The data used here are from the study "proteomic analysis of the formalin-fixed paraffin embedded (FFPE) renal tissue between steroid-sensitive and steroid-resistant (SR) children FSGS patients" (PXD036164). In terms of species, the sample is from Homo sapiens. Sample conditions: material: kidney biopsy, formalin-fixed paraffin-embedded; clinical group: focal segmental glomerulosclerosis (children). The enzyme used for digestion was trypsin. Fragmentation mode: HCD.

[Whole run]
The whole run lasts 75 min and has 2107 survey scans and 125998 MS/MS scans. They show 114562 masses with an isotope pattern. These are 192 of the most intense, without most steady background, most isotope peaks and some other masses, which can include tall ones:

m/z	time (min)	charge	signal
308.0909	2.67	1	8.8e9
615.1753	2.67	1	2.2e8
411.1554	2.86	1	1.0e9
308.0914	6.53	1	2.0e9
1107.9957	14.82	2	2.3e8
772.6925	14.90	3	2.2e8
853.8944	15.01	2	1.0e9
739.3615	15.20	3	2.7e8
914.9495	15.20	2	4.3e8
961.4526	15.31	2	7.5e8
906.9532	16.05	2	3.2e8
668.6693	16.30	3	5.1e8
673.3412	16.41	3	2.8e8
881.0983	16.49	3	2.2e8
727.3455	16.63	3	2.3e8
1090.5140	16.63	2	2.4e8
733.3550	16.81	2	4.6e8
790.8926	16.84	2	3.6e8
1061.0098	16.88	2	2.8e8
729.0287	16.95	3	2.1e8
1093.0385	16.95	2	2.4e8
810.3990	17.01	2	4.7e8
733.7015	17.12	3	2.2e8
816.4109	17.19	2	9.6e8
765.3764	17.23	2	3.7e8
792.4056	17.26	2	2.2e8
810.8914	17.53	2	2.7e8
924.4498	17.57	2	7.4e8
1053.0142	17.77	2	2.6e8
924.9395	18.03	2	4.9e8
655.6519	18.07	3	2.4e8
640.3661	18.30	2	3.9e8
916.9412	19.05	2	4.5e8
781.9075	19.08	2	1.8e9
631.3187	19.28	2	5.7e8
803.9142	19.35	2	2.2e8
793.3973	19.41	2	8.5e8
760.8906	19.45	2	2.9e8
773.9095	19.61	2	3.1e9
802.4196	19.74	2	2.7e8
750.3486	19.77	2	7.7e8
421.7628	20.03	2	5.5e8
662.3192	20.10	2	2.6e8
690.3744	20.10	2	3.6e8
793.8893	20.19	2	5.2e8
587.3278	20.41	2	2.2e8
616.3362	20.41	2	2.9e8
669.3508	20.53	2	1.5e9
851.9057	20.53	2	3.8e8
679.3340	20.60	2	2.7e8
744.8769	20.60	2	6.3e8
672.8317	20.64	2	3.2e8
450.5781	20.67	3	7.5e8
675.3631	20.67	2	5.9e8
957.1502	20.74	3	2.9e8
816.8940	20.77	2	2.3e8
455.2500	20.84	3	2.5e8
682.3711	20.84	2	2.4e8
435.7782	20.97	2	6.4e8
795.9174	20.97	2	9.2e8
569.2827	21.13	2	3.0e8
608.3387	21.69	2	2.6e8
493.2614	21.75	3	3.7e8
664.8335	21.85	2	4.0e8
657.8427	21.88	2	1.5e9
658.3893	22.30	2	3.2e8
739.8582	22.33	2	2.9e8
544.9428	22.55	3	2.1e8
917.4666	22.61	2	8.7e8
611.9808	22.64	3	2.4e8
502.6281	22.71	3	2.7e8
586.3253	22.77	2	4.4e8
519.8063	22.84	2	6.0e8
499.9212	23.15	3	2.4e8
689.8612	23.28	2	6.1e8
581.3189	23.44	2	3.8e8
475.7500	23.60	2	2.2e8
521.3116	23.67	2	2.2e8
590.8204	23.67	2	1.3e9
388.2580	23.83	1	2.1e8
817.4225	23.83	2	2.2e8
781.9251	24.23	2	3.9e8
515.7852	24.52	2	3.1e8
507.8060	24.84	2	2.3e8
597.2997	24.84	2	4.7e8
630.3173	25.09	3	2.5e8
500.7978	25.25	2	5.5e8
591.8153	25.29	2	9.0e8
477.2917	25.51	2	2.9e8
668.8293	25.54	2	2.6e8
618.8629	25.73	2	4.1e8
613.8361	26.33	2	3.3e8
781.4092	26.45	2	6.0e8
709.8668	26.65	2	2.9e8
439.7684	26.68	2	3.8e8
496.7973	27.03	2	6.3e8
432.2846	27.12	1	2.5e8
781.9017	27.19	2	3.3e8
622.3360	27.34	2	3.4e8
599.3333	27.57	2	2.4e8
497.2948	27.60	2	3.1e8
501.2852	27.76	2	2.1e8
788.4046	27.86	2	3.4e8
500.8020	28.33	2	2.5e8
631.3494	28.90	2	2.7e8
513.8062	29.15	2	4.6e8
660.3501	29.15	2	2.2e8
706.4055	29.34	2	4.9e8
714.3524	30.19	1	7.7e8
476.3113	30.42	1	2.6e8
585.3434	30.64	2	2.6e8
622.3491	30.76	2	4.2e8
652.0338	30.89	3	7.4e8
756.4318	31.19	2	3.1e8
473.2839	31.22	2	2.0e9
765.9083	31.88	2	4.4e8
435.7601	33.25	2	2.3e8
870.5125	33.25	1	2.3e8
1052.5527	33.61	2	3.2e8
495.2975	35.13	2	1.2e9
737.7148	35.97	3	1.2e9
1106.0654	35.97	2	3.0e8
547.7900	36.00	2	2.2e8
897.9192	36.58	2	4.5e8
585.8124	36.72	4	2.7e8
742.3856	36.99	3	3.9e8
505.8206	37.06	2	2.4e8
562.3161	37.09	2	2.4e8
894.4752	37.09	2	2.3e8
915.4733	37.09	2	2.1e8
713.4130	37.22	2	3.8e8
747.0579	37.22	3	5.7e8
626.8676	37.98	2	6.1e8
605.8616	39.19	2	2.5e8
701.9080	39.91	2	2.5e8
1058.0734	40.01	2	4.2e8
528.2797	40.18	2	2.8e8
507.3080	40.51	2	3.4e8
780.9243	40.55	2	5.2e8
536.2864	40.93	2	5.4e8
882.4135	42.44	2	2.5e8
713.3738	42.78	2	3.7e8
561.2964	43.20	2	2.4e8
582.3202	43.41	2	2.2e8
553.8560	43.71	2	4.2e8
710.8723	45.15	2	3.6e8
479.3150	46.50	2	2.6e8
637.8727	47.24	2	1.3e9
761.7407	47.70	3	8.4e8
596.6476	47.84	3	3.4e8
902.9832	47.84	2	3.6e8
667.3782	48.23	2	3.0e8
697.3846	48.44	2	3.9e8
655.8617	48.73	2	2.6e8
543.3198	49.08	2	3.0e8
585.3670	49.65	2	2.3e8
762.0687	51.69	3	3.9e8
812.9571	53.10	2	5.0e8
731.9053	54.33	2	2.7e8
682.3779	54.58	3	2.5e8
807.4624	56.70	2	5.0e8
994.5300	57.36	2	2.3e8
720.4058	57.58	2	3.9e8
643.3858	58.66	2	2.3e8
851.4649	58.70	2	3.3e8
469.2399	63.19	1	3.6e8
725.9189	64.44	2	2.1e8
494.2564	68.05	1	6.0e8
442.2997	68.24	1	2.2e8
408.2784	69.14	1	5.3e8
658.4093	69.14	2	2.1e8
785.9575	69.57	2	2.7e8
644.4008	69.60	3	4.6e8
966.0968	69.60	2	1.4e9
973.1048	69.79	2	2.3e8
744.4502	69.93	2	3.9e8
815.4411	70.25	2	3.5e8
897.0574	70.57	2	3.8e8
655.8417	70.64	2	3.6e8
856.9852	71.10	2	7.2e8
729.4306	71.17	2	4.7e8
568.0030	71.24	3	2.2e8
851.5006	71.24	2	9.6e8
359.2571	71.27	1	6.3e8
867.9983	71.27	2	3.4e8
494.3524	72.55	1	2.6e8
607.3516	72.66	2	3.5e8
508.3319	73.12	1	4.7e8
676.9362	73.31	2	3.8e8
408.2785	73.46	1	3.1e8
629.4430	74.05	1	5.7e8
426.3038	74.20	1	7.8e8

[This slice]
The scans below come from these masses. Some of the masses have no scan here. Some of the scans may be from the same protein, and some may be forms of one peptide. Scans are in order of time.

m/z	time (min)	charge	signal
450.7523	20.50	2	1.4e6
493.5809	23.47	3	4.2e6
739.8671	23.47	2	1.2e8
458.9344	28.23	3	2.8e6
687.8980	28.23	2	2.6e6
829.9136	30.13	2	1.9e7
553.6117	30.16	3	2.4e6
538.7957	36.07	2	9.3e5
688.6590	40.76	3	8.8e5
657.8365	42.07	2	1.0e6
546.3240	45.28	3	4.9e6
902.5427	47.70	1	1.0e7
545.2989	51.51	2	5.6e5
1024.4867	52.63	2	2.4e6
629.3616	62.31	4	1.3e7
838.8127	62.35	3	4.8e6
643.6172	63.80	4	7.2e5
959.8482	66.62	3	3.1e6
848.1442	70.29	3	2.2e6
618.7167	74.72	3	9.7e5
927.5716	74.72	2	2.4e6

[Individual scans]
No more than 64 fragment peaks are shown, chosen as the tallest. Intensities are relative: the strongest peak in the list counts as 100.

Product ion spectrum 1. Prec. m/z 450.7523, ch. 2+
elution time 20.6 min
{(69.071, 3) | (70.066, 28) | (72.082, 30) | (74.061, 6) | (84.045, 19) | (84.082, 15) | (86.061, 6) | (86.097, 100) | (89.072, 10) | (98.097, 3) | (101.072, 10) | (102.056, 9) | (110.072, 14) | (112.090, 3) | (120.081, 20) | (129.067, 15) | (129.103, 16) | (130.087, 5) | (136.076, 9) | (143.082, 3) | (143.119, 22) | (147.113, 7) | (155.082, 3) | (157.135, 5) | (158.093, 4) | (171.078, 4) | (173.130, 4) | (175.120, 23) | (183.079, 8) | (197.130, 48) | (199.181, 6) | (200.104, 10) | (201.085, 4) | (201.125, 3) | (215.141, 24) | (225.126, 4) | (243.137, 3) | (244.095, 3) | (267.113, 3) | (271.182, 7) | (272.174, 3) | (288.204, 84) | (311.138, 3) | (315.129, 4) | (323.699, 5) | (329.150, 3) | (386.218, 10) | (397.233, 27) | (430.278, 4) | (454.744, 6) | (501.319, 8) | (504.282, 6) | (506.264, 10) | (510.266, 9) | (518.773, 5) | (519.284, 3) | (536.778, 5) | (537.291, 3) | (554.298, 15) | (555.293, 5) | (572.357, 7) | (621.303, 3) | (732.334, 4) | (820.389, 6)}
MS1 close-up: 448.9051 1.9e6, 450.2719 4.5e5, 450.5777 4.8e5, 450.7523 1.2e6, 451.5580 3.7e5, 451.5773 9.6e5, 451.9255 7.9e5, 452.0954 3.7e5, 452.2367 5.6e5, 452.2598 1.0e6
First choice: (+27.99)-TAQAAAALR (0.85) or something else (0.15)
Interpreted peaks: Imm-T at 74.061, Imm-Q-NH3 at 84.045, Imm-L/I at 86.097, Imm-Q at 101.072, a1 at 102.056, y1-NH3 at 158.093, y1 at 175.120, b2-H2O at 183.079, b2 at 201.085, y2-NH3 at 271.182, y2 at 288.204, b3-H2O at 311.138, b3 at 329.150, y4 at 430.278, y5 at 501.319, y6 at 572.357

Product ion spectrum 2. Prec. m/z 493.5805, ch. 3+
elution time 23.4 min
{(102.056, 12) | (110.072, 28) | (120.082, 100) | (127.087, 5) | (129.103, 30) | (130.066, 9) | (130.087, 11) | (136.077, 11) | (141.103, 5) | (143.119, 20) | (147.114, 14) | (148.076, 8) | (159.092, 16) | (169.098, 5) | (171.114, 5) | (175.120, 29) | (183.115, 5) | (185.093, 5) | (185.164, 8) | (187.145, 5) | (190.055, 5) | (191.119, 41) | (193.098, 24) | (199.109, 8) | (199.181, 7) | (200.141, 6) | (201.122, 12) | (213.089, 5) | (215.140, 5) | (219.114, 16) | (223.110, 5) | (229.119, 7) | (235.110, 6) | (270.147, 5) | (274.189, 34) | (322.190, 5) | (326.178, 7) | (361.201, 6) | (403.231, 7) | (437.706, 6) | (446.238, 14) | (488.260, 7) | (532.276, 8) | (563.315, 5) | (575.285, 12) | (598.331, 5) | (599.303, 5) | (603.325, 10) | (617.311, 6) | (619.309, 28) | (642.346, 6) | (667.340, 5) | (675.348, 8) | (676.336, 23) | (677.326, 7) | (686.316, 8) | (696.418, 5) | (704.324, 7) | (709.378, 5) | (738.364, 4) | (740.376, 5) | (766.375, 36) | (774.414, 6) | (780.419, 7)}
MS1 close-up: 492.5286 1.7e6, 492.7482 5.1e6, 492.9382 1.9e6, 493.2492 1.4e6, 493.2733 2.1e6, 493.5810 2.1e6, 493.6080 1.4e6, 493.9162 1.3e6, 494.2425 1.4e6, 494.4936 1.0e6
First choice: TPAFAESVTEGDVR (0.99)
Interpreted peaks: Imm-E at 102.056, Imm-F at 120.082, a2 at 171.114, y1 at 175.120, b2 at 199.109, b3 at 270.147, y2 at 274.189, y4 at 446.238, b5 at 488.260, y5 at 575.285, y6 at 676.336, b7-H2O at 686.316, b7 at 704.324

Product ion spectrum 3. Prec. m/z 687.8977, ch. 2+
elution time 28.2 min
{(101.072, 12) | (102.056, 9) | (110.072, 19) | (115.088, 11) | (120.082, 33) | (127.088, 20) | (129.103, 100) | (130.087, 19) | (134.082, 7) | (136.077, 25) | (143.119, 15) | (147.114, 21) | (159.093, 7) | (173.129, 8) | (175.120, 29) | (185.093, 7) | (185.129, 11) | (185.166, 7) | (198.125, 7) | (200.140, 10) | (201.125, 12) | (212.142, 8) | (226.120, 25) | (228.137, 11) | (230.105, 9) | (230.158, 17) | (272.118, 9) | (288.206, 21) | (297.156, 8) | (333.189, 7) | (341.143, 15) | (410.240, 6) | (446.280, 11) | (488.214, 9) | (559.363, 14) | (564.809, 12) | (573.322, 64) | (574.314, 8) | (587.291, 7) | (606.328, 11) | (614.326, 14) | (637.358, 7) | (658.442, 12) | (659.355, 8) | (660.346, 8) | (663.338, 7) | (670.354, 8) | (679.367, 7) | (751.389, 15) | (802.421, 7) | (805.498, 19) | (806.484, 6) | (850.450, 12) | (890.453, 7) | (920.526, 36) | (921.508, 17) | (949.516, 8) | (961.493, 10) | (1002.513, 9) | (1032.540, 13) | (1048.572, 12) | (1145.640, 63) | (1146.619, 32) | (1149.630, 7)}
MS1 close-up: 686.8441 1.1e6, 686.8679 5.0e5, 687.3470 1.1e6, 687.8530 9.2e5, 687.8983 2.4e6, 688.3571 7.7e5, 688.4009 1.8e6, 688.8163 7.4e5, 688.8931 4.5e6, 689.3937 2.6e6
First choice: TKPQDFVILASR (0.99)
Interpreted peaks: Imm-Q at 101.072, Imm-F at 120.082, y1 at 175.120, b2-H2O at 212.142, y3 at 333.189, y4 at 446.280, internal PQDF at 488.214, y5 at 559.363, y10-NH3²⁺ at 564.809, y10²⁺ at 573.322, y7 at 805.498, y8 at 920.526, y9 at 1048.572, y10 at 1145.640

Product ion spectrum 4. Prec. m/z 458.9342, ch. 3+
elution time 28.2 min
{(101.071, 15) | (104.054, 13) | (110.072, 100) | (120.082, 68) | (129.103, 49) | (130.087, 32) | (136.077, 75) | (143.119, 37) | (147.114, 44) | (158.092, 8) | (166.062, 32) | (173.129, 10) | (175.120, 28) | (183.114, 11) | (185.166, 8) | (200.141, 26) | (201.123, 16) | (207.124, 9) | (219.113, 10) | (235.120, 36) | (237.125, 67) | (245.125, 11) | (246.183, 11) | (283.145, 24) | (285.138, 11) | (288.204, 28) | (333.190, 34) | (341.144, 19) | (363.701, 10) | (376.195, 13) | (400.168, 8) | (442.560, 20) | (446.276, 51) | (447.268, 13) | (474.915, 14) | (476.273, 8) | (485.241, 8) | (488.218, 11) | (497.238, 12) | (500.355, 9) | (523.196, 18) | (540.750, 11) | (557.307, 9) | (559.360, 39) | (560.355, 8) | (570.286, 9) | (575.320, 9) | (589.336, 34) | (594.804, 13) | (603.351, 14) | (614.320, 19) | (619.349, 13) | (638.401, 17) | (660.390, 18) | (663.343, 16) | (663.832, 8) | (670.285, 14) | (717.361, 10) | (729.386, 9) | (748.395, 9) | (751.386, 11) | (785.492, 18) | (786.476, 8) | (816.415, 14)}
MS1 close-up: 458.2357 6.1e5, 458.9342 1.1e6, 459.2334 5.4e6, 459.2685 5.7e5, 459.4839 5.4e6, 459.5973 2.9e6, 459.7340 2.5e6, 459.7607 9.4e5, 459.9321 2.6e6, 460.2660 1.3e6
Same neutral mass as scan 3, in a different charge state and at about the same time. Shared peaks include scan 3's y1, y3, y4 and y5.
First choice: TKPQDFVILASR (0.99)
Interpreted peaks: Imm-Q at 101.071, Imm-F at 120.082, y1-NH3 at 158.092, y1 at 175.120, y2-NH3 at 245.125, y3 at 333.190, y4 at 446.276, internal PQDF at 488.218, y5 at 559.360, b5 at 570.286, b6 at 717.361

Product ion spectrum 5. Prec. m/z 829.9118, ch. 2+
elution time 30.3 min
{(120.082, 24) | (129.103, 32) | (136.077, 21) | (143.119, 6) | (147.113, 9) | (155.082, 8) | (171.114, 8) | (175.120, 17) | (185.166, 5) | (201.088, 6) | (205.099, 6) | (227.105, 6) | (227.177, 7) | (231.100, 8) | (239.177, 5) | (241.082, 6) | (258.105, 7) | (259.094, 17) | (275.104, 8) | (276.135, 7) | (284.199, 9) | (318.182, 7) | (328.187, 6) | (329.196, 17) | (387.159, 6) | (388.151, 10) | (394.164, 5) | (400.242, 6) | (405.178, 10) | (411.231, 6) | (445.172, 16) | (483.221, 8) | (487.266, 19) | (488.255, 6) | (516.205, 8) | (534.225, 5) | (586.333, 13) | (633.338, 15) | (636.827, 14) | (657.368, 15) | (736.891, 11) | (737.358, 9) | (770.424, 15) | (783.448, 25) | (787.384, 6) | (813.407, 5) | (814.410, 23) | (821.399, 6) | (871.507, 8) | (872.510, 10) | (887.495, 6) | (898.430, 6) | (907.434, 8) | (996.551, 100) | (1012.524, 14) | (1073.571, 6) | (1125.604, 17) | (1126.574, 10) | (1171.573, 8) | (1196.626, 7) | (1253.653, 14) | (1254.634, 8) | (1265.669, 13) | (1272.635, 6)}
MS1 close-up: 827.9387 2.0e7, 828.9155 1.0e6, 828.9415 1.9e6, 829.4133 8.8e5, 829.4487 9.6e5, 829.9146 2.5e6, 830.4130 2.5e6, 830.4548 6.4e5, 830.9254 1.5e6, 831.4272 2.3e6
First choice: EEFGAEPELAVSAPGR (0.99)
Interpreted peaks: Imm-F at 120.082, internal AV-CO at 143.119, internal PG at 155.082, internal AV at 171.114, y1 at 175.120, internal AE at 201.088, internal FG at 205.099, internal EP at 227.105, a2 at 231.100, b2-H2O at 241.082, b2 at 259.094, internal FGA at 276.135, internal LAV at 284.199, y3 at 329.196, b3-H2O at 388.151, internal EFGA at 405.178, b4-H2O at 445.172, y5 at 487.266, b5-H2O at 516.205, b5 at 534.225, y6 at 586.333, y7 at 657.368, p-NH3²⁺ at 821.399, y10 at 996.551, y11 at 1125.604, y12 at 1196.626, y13 at 1253.653

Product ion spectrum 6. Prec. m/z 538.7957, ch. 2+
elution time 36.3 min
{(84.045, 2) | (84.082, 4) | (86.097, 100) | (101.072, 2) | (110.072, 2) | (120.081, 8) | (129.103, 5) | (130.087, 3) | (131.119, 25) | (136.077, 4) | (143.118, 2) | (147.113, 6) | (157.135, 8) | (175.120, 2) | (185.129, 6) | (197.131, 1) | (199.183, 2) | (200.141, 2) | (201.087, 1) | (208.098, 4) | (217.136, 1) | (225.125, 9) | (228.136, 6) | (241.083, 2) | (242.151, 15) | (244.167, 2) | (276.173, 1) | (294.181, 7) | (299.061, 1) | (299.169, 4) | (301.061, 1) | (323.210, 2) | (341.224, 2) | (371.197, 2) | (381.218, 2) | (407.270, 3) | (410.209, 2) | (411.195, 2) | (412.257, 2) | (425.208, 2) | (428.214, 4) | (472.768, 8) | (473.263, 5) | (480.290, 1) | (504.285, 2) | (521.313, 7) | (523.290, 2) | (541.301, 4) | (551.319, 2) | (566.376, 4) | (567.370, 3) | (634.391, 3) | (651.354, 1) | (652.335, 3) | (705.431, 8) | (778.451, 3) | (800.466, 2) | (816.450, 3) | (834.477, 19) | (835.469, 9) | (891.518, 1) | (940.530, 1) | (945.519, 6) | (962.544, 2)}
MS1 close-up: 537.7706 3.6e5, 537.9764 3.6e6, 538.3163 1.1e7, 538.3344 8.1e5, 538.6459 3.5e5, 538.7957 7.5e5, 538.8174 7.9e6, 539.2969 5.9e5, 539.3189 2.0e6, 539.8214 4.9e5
First choice: QLGEQNFIK (0.95)
Interpreted peaks: Imm-E-H2O at 84.045, Imm-K-NH3 at 84.082, Imm-L/I at 86.097, a1 at 101.072, Imm-F at 120.081, y1-H2O at 129.103, y1-NH3 at 130.087, y1 at 147.113, b2-NH3 at 225.125, b2 at 242.151, b3 at 299.169, y3 at 407.270, b4-H2O at 410.209, b4-NH3 at 411.195, b4 at 428.214, y4-NH3 at 504.285, y4 at 521.313
Further peaks fit a co-eluting peptide: LQEALNLFK (2+, m/z 538.32): y2 at 294.181, b3 at 371.197, y5 at 634.391, y6 at 705.431, y7 at 834.477

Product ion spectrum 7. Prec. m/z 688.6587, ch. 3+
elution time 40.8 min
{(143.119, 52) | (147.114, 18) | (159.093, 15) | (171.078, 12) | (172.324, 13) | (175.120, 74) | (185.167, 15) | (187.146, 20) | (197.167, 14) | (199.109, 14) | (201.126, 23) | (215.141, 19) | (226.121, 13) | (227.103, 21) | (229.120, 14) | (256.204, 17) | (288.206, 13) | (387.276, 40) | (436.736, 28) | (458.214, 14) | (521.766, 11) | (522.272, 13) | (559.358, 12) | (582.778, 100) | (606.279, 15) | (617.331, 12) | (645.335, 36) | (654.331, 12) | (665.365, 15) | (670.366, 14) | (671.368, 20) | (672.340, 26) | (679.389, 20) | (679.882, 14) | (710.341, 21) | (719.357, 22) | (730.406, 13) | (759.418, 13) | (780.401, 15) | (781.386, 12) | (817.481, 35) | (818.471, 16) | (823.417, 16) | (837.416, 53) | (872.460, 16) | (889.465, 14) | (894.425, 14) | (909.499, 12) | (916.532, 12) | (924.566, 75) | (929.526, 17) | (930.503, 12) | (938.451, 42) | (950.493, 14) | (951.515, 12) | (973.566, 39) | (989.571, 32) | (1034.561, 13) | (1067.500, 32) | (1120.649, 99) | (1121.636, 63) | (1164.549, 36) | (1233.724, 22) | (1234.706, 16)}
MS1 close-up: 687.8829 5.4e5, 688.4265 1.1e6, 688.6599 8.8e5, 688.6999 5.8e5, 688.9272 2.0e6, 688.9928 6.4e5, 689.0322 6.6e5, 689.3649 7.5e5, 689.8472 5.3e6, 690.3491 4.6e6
First choice: MSQYLESM(+15.99)QIGDTIEFR (0.75) or M(+15.99)SQYLESMQIGDTIEFR (0.15)
The peaks do not settle the modification site.
Interpreted peaks (top candidate): y1 at 175.120, y3²⁺ at 226.121, y5 at 665.365, y6 at 780.401, y7 at 837.416, y8 at 950.493

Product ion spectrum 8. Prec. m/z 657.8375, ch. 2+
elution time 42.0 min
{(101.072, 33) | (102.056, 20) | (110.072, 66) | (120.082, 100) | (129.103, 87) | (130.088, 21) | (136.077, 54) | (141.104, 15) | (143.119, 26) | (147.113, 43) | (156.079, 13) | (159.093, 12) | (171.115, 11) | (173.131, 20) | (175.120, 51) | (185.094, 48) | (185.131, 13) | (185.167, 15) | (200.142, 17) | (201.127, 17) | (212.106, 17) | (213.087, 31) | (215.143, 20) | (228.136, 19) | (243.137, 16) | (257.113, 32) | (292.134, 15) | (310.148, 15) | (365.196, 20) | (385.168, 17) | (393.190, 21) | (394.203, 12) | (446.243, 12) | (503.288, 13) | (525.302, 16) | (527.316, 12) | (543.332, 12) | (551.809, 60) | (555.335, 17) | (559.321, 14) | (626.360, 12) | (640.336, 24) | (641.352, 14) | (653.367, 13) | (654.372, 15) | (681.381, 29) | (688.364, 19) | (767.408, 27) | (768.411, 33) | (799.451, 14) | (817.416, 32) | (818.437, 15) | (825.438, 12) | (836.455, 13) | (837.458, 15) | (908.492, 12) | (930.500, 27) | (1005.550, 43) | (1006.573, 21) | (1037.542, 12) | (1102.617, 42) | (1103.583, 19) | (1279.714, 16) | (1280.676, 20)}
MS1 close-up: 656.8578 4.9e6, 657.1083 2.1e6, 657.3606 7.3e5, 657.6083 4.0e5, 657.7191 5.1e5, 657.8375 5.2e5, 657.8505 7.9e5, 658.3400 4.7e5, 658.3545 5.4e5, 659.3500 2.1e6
First choice: (+27.99)-EVQLEELEAAR (0.40) or something else (0.60)
Interpreted peaks: Imm-Q at 101.072, Imm-E at 102.056, y1 at 175.120, b2 at 257.113, b3 at 385.168, y4 at 446.243, y5 at 559.321, y6 at 688.364, y7 at 817.416, y8 at 930.500

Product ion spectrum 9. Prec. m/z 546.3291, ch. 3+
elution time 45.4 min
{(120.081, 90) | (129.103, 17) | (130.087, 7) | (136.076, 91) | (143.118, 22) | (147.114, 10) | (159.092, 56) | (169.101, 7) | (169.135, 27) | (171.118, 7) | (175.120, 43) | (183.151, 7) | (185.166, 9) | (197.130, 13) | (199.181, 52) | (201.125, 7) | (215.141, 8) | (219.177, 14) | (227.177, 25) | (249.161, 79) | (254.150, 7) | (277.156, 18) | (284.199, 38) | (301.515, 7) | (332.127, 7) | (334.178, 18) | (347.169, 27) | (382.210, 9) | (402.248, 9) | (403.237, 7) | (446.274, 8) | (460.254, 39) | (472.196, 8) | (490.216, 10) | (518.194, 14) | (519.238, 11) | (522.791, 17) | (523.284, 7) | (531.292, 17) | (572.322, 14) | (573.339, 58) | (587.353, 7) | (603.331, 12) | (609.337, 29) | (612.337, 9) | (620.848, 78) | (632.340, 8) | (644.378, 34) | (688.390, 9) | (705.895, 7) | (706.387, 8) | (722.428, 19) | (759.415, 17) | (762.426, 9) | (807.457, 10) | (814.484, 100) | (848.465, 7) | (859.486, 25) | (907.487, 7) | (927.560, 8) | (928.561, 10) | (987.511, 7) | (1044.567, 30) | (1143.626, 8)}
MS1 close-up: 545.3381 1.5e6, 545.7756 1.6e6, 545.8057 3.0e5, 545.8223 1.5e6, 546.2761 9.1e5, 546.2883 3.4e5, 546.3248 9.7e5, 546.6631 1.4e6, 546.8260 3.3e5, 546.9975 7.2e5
First choice: ILGLPVGQHIYLSAR (0.99)
Interpreted peaks: Imm-Y at 136.076, y1 at 175.120, a2 at 199.181, b2 at 227.177, internal PVG at 254.150, b3 at 284.199, internal PVGQ at 382.210, y4 at 446.274, y9²⁺ at 522.791, y10²⁺ at 572.322, b11-H2O²⁺ at 587.353, y5 at 609.337, y11-NH3²⁺ at 612.337, y11²⁺ at 620.848, b12-NH3²⁺ at 644.378, y13²⁺ at 705.895, y6 at 722.428, y7 at 859.486, y9 at 1044.567, y10 at 1143.626

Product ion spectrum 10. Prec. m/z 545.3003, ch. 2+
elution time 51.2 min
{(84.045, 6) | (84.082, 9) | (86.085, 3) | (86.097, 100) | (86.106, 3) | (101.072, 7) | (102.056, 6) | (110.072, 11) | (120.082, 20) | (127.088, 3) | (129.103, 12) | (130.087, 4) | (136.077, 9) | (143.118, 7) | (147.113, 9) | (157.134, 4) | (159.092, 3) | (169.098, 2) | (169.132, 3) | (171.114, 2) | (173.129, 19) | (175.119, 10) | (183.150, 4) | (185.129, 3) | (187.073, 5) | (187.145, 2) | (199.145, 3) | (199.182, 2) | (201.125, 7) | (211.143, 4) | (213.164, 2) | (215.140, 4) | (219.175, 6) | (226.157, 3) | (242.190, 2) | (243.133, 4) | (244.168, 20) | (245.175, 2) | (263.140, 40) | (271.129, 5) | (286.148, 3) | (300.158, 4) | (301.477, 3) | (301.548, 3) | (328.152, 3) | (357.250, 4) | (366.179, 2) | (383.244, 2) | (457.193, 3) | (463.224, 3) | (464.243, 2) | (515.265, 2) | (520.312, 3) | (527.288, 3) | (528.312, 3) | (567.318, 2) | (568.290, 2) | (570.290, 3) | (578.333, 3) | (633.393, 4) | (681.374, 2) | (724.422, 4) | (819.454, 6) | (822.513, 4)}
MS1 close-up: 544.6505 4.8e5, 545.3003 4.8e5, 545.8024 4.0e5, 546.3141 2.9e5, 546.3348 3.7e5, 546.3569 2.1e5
First choice: (+27.99)-EIGELYLPK (0.85) or something else (0.15)
Interpreted peaks: Imm-E-H2O at 84.045, Imm-K-NH3 at 84.082, Imm-L/I at 86.097, Imm-E at 102.056, y1-H2O at 129.103, y1-NH3 at 130.087, Imm-Y at 136.077, internal IG-CO at 143.118, y1 at 147.113, internal IG at 171.114, internal LP-CO at 183.150, internal GE at 187.073, internal LP at 211.143, y2-H2O at 226.157, a2 at 243.133, y2 at 244.168, b2 at 271.129, a3 at 300.158, b3 at 328.152, y3 at 357.250, b4 at 457.193, y4 at 520.312, y5 at 633.393, y7 at 819.454

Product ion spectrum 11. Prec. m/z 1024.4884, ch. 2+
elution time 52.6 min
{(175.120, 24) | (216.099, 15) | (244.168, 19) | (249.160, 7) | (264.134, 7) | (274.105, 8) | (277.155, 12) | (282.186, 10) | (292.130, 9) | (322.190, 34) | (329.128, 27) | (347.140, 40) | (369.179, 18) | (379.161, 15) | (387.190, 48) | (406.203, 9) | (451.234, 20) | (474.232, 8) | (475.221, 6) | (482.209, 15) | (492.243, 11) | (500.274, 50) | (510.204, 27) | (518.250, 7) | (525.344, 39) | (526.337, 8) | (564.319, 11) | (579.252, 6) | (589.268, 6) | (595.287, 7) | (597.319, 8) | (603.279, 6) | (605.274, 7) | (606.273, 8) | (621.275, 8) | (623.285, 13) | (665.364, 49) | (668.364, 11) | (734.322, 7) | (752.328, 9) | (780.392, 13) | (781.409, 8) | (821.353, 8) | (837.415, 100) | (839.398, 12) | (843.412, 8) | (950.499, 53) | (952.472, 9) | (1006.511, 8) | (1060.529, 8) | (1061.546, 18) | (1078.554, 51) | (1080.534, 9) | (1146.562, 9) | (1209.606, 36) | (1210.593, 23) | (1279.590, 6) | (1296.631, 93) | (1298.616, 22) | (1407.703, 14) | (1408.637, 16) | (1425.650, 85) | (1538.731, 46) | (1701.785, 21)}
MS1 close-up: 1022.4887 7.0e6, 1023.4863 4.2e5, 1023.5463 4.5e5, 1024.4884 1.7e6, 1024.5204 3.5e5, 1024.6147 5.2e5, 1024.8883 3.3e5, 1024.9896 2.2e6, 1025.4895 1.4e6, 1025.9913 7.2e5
First choice: MSQYLESMQIGDTIEFR (0.99)
Interpreted peaks: y1 at 175.120, internal SQ at 216.099, internal YL-CO at 249.160, internal QY-CO at 264.134, internal GDT at 274.105, internal YL at 277.155, internal QY at 292.130, y2 at 322.190, b3-H2O at 329.128, b3 at 347.140, internal SQY at 379.161, internal IGDT at 387.190, y3 at 451.234, a4 at 482.209, b4 at 510.204, y4 at 564.319, b5-H2O at 605.274, b5 at 623.285, y5 at 665.364, b6-H2O at 734.322, b6 at 752.328, y6 at 780.392, b7-H2O at 821.353, y7 at 837.415, y8 at 950.499, y9-H2O at 1060.529, y9-NH3 at 1061.546, y9 at 1078.554, y10 at 1209.606, y11-NH3 at 1279.590, y11 at 1296.631, y12-NH3 at 1408.637, y12 at 1425.650, y13 at 1538.731, y14 at 1701.785

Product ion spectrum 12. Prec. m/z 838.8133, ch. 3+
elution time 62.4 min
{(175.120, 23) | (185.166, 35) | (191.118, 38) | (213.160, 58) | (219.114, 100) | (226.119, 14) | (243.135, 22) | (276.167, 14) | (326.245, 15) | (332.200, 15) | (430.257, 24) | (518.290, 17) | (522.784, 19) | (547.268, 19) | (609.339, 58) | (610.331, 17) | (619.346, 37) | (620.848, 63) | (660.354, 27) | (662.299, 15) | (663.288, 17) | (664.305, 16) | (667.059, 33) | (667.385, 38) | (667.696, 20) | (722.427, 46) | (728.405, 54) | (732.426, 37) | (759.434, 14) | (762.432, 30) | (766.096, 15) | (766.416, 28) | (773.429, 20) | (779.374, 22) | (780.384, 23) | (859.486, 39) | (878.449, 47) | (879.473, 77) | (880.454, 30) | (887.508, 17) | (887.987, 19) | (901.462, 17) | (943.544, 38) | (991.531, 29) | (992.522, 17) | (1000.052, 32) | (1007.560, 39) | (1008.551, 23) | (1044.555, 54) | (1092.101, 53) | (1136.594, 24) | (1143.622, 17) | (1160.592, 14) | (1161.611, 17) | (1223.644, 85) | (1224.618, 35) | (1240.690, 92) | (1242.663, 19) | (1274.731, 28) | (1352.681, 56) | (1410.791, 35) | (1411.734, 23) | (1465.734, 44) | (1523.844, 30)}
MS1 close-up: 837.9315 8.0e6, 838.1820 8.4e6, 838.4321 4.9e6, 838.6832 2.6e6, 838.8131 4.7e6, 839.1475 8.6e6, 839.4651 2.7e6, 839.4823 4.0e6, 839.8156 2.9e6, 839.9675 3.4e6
Against scan 9, this peptide measures about 877.45 Da heavier. Shared peaks include scan 9's y1, y5, y6, y7, y9, y9²⁺, y10 and y11²⁺.
First choice: FALPSPQHILGLPVGQHIYLSAR (0.99)
Interpreted peaks: y1 at 175.120, a2 at 191.118, b2 at 219.114, internal PQ at 226.119, b3 at 332.200, y9²⁺ at 522.784, internal PSPQH at 547.268, y5 at 609.339, y11²⁺ at 620.848, y6 at 722.427, y20³⁺ at 728.405, y14²⁺ at 762.432, y7 at 859.486, b8 at 878.449, y16²⁺ at 887.508, b17-H2O²⁺ at 887.987, b9 at 991.531, y18²⁺ at 1000.052, y9 at 1044.555, y20²⁺ at 1092.101, y10 at 1143.622, y11-NH3 at 1223.644, y11 at 1240.690, b12 at 1274.731, y13 at 1410.791, y14 at 1523.844
Further peaks fit a co-eluting peptide: VLLESEQFLTELTR (2+, m/z 839.47): b2 at 213.160, y2 at 276.167, b3 at 326.245, y5 at 619.346, y6 at 732.426, y8 at 1007.560, y9 at 1136.594, y11 at 1352.681

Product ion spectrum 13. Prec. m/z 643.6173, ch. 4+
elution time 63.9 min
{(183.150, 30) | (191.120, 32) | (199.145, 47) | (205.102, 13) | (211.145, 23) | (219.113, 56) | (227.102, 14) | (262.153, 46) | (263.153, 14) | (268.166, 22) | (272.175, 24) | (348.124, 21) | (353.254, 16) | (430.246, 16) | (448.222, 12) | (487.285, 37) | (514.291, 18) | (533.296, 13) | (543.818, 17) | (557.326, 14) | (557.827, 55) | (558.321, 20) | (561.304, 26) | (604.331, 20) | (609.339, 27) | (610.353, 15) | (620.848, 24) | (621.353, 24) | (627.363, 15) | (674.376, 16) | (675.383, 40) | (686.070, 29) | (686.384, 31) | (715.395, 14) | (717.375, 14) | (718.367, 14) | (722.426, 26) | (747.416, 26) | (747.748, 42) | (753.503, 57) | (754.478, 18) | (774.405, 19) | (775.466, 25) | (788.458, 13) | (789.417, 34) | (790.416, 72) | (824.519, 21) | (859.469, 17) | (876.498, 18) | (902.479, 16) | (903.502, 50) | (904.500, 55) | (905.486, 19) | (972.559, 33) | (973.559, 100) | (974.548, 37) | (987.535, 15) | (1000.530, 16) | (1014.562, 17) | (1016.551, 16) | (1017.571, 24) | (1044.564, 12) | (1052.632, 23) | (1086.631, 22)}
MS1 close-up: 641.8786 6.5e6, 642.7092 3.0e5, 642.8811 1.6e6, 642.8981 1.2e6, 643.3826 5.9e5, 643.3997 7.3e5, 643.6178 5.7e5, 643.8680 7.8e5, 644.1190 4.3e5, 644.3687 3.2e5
First choice: FALPSPQH(+57.02)ILGLPVGQHIYLSAR (0.30) or something else (0.70)
Interpreted peaks: a2 at 191.120, b2 at 219.113, y7²⁺ at 430.246, y5 at 609.339, y11²⁺ at 620.848, y11²⁺+i at 621.353, y18³⁺ at 686.070, y6 at 722.426, y20³⁺ at 747.416, y20³⁺+i at 747.748, y7 at 859.469, b18-NH3²⁺ at 973.559, y8 at 987.535, y9 at 1044.564

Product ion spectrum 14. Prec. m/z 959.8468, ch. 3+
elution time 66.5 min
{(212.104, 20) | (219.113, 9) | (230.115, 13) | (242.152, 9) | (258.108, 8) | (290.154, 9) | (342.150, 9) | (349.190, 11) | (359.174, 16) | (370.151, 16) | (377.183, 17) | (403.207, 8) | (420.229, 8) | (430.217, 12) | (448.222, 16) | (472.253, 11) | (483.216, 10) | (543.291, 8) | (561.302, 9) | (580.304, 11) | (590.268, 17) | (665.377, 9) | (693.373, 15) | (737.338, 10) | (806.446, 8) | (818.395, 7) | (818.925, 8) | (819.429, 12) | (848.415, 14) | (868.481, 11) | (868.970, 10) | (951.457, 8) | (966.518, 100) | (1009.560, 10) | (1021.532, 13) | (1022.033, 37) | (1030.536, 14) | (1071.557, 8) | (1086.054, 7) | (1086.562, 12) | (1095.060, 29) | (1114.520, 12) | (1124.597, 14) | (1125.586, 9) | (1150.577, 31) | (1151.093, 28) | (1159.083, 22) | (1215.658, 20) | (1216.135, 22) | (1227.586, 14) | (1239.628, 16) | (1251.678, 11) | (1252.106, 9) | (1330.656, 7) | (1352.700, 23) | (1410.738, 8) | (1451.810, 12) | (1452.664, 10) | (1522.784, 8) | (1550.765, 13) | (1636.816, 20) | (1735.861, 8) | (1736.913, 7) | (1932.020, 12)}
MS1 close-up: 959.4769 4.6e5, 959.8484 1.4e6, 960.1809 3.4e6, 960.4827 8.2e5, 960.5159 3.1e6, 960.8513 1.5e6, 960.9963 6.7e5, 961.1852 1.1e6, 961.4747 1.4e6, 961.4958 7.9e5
First choice: ASAFALQEQPVVNAVIDDTTK(+14.02)EVVYR (0.60) or ASAFALQEQPVVNAVIDDTTKE(+14.02)VVYR (0.20) or something else (0.20)
The peaks do not settle the modification site.
Interpreted peaks (top candidate): b3-H2O at 212.104, internal AF at 219.113, b3 at 230.115, internal QE at 258.108, b4-H2O at 359.174, b4 at 377.183, y3-NH3 at 420.229, b5-H2O at 430.217, b5 at 448.222, internal QEQP at 483.216, b6-H2O at 543.291, b6 at 561.302, b8 at 818.395, y14²⁺ at 818.925, y14²⁺+i at 819.429, y15²⁺ at 868.481, y17²⁺ at 966.518, y8 at 1009.560, y18-H2O²⁺ at 1021.532, y18-NH3²⁺ at 1022.033, y18²⁺ at 1030.536, y19-H2O²⁺ at 1086.054, y19-NH3²⁺ at 1086.562, y19²⁺ at 1095.060, y9 at 1124.597, y20-NH3²⁺ at 1150.577, y20²⁺ at 1159.083, y21²⁺ at 1215.658, y10 at 1239.628, y11 at 1352.700, y13 at 1522.784, y14 at 1636.816, b17-H2O at 1735.861, b17-NH3 at 1736.913, y17 at 1932.020

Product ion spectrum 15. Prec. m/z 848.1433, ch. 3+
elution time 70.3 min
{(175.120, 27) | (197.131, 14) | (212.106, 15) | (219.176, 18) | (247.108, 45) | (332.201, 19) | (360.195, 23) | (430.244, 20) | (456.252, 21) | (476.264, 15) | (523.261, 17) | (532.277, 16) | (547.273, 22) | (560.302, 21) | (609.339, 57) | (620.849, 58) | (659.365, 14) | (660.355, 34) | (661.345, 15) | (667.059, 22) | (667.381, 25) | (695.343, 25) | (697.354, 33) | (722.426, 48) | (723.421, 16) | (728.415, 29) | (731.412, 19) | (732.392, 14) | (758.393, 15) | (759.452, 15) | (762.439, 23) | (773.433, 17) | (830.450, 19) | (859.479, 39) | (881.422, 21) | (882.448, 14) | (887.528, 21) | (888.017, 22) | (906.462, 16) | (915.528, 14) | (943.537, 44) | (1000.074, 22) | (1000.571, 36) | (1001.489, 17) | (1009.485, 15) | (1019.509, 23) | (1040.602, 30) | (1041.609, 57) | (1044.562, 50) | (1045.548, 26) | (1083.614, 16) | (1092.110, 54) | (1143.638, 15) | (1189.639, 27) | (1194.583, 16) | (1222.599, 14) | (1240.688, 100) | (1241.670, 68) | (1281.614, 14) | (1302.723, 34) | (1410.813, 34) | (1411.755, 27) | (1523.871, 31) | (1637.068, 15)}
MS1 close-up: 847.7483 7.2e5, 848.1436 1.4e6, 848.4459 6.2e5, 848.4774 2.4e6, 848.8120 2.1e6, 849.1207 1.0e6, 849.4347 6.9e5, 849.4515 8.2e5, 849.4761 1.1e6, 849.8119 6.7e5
Against scan 12, this peptide measures about 27.99 Da heavier. The peaks in common include scan 12's y11, y11²⁺, y13, y14, y14²⁺, y18²⁺, y20²⁺ and y20³⁺. Shifted by that mass: that scan's b2 to 247.108, b3 to 360.195, b12 to 1302.723.
First choice: (+27.99)-FALPSPQHILGLPVGQHIYLSAR (0.75) or something else (0.25)
Interpreted peaks: y1 at 175.120, internal PV at 197.131, b2 at 247.108, a3 at 332.201, b3 at 360.195, y7²⁺ at 430.244, internal PQHI at 476.264, y5 at 609.339, y11²⁺ at 620.849, y6 at 722.426, y20³⁺ at 728.415, y14²⁺ at 762.439, y7 at 859.479, b8 at 906.462, y18²⁺ at 1000.074, y18²⁺+i at 1000.571, y9 at 1044.562, y20-NH3²⁺ at 1083.614, y20²⁺ at 1092.110, y10 at 1143.638, b11 at 1189.639, y11 at 1240.688, b12 at 1302.723, y13 at 1410.813, y14 at 1523.871

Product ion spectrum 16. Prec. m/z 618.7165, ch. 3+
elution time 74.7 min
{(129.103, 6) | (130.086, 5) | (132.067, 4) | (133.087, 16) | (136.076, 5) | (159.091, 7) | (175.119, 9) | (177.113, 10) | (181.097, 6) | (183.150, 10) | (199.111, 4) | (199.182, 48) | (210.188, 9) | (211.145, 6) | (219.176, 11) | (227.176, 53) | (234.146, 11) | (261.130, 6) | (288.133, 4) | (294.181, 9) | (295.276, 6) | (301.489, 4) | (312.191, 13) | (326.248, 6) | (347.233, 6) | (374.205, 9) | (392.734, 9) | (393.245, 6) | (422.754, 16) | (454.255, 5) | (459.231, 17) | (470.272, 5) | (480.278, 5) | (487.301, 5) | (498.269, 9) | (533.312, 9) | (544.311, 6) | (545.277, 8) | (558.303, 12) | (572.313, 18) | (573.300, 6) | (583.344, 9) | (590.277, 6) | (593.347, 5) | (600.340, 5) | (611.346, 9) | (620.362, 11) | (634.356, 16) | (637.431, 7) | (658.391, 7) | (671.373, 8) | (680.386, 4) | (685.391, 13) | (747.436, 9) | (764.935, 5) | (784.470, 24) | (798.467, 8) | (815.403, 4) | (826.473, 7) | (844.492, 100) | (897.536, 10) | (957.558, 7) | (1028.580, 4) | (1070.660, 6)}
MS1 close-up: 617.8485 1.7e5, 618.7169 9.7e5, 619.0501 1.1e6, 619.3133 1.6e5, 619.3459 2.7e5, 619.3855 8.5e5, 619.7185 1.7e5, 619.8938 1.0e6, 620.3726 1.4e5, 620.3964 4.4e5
First choice: LIVPTIM(+15.99)LLPLTWLSK (0.99)
Interpreted peaks: y1-H2O at 129.103, y1-NH3 at 130.086, Imm-W at 159.091, internal LP-CO at 183.150, a2 at 199.182, internal LP at 211.145, b2 at 227.176, y2 at 234.146, internal IM(+15.99) at 261.130, internal TW at 288.133, internal PTI-H2O at 294.181, internal PTI at 312.191, b3 at 326.248, y3 at 347.233, y7²⁺ at 422.754, internal PTIM(+15.99) at 459.231, internal PLTW at 498.269, y4 at 533.312, internal PTIM(+15.99)L at 572.313, y10-H2O²⁺ at 600.340, y5 at 634.356, b6 at 637.431, y6 at 747.436, y13²⁺ at 764.935, b7 at 784.470, y7-H2O at 826.473, y7 at 844.492, b8 at 897.536, y8 at 957.558, y9 at 1070.660

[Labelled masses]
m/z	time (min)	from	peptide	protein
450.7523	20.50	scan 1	(+27.99)-TAQAAAALR	GALK1
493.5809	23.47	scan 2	TPAFAESVTEGDVR	DLST
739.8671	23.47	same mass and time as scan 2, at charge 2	TPAFAESVTEGDVR	DLST
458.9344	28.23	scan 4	TKPQDFVILASR	ACOT11
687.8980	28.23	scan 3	TKPQDFVILASR	ACOT11
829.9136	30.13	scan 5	EEFGAEPELAVSAPGR	GALK1
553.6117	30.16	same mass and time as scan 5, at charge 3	EEFGAEPELAVSAPGR	GALK1
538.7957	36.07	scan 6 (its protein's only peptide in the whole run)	QLGEQNFIK	DNAH2 (rests on one peptide)
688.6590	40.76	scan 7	MSQYLESM(+15.99)QIGDTIEFR (site uncertain)	CYB5R3
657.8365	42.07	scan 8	(+27.99)-EVQLEELEAAR (only a guess)	GALK1, if the peptide is right
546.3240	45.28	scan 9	ILGLPVGQHIYLSAR	CYB5R3
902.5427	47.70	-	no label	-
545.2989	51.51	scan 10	(+27.99)-EIGELYLPK	SERPINA3
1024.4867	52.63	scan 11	MSQYLESMQIGDTIEFR	CYB5R3
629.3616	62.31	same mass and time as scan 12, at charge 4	FALPSPQHILGLPVGQHIYLSAR	CYB5R3
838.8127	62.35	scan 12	FALPSPQHILGLPVGQHIYLSAR	CYB5R3
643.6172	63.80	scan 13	FALPSPQH(+57.02)ILGLPVGQHIYLSAR (only a guess)	CYB5R3, if the peptide is right
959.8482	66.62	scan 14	ASAFALQEQPVVNAVIDDTTK(+14.02)EVVYR (site uncertain)	DLST
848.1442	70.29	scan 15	(+27.99)-FALPSPQHILGLPVGQHIYLSAR (uncertain)	CYB5R3, if the peptide is right
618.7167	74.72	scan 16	LIVPTIM(+15.99)LLPLTWLSK	MT-ND4
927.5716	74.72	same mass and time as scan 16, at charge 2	LIVPTIM(+15.99)LLPLTWLSK	MT-ND4

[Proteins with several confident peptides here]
- Scans 1 and 5: 2 peptides of Galactokinase (GALK1, P51570). These scans cover residues 22-37 and 288-296 of its 392 residues. Scan 8 may belong here too.
- Scans 2 and 14: 2 peptides of Dihydrolipoyllysine-residue succinyltransferase component of 2-oxoglutarate dehydrogenase complex, mitochondrial (DLST, P36957). These scans cover residues 75-88 and 287-312 of its 453 residues.
- Scans 7, 9, 11 and 12: 3 peptides of NADH-cytochrome b5 reductase 3 (CYB5R3, P00387). These scans cover residues 62-84 and 127-143 of its 301 residues. Scans 13 and 15 may belong here too.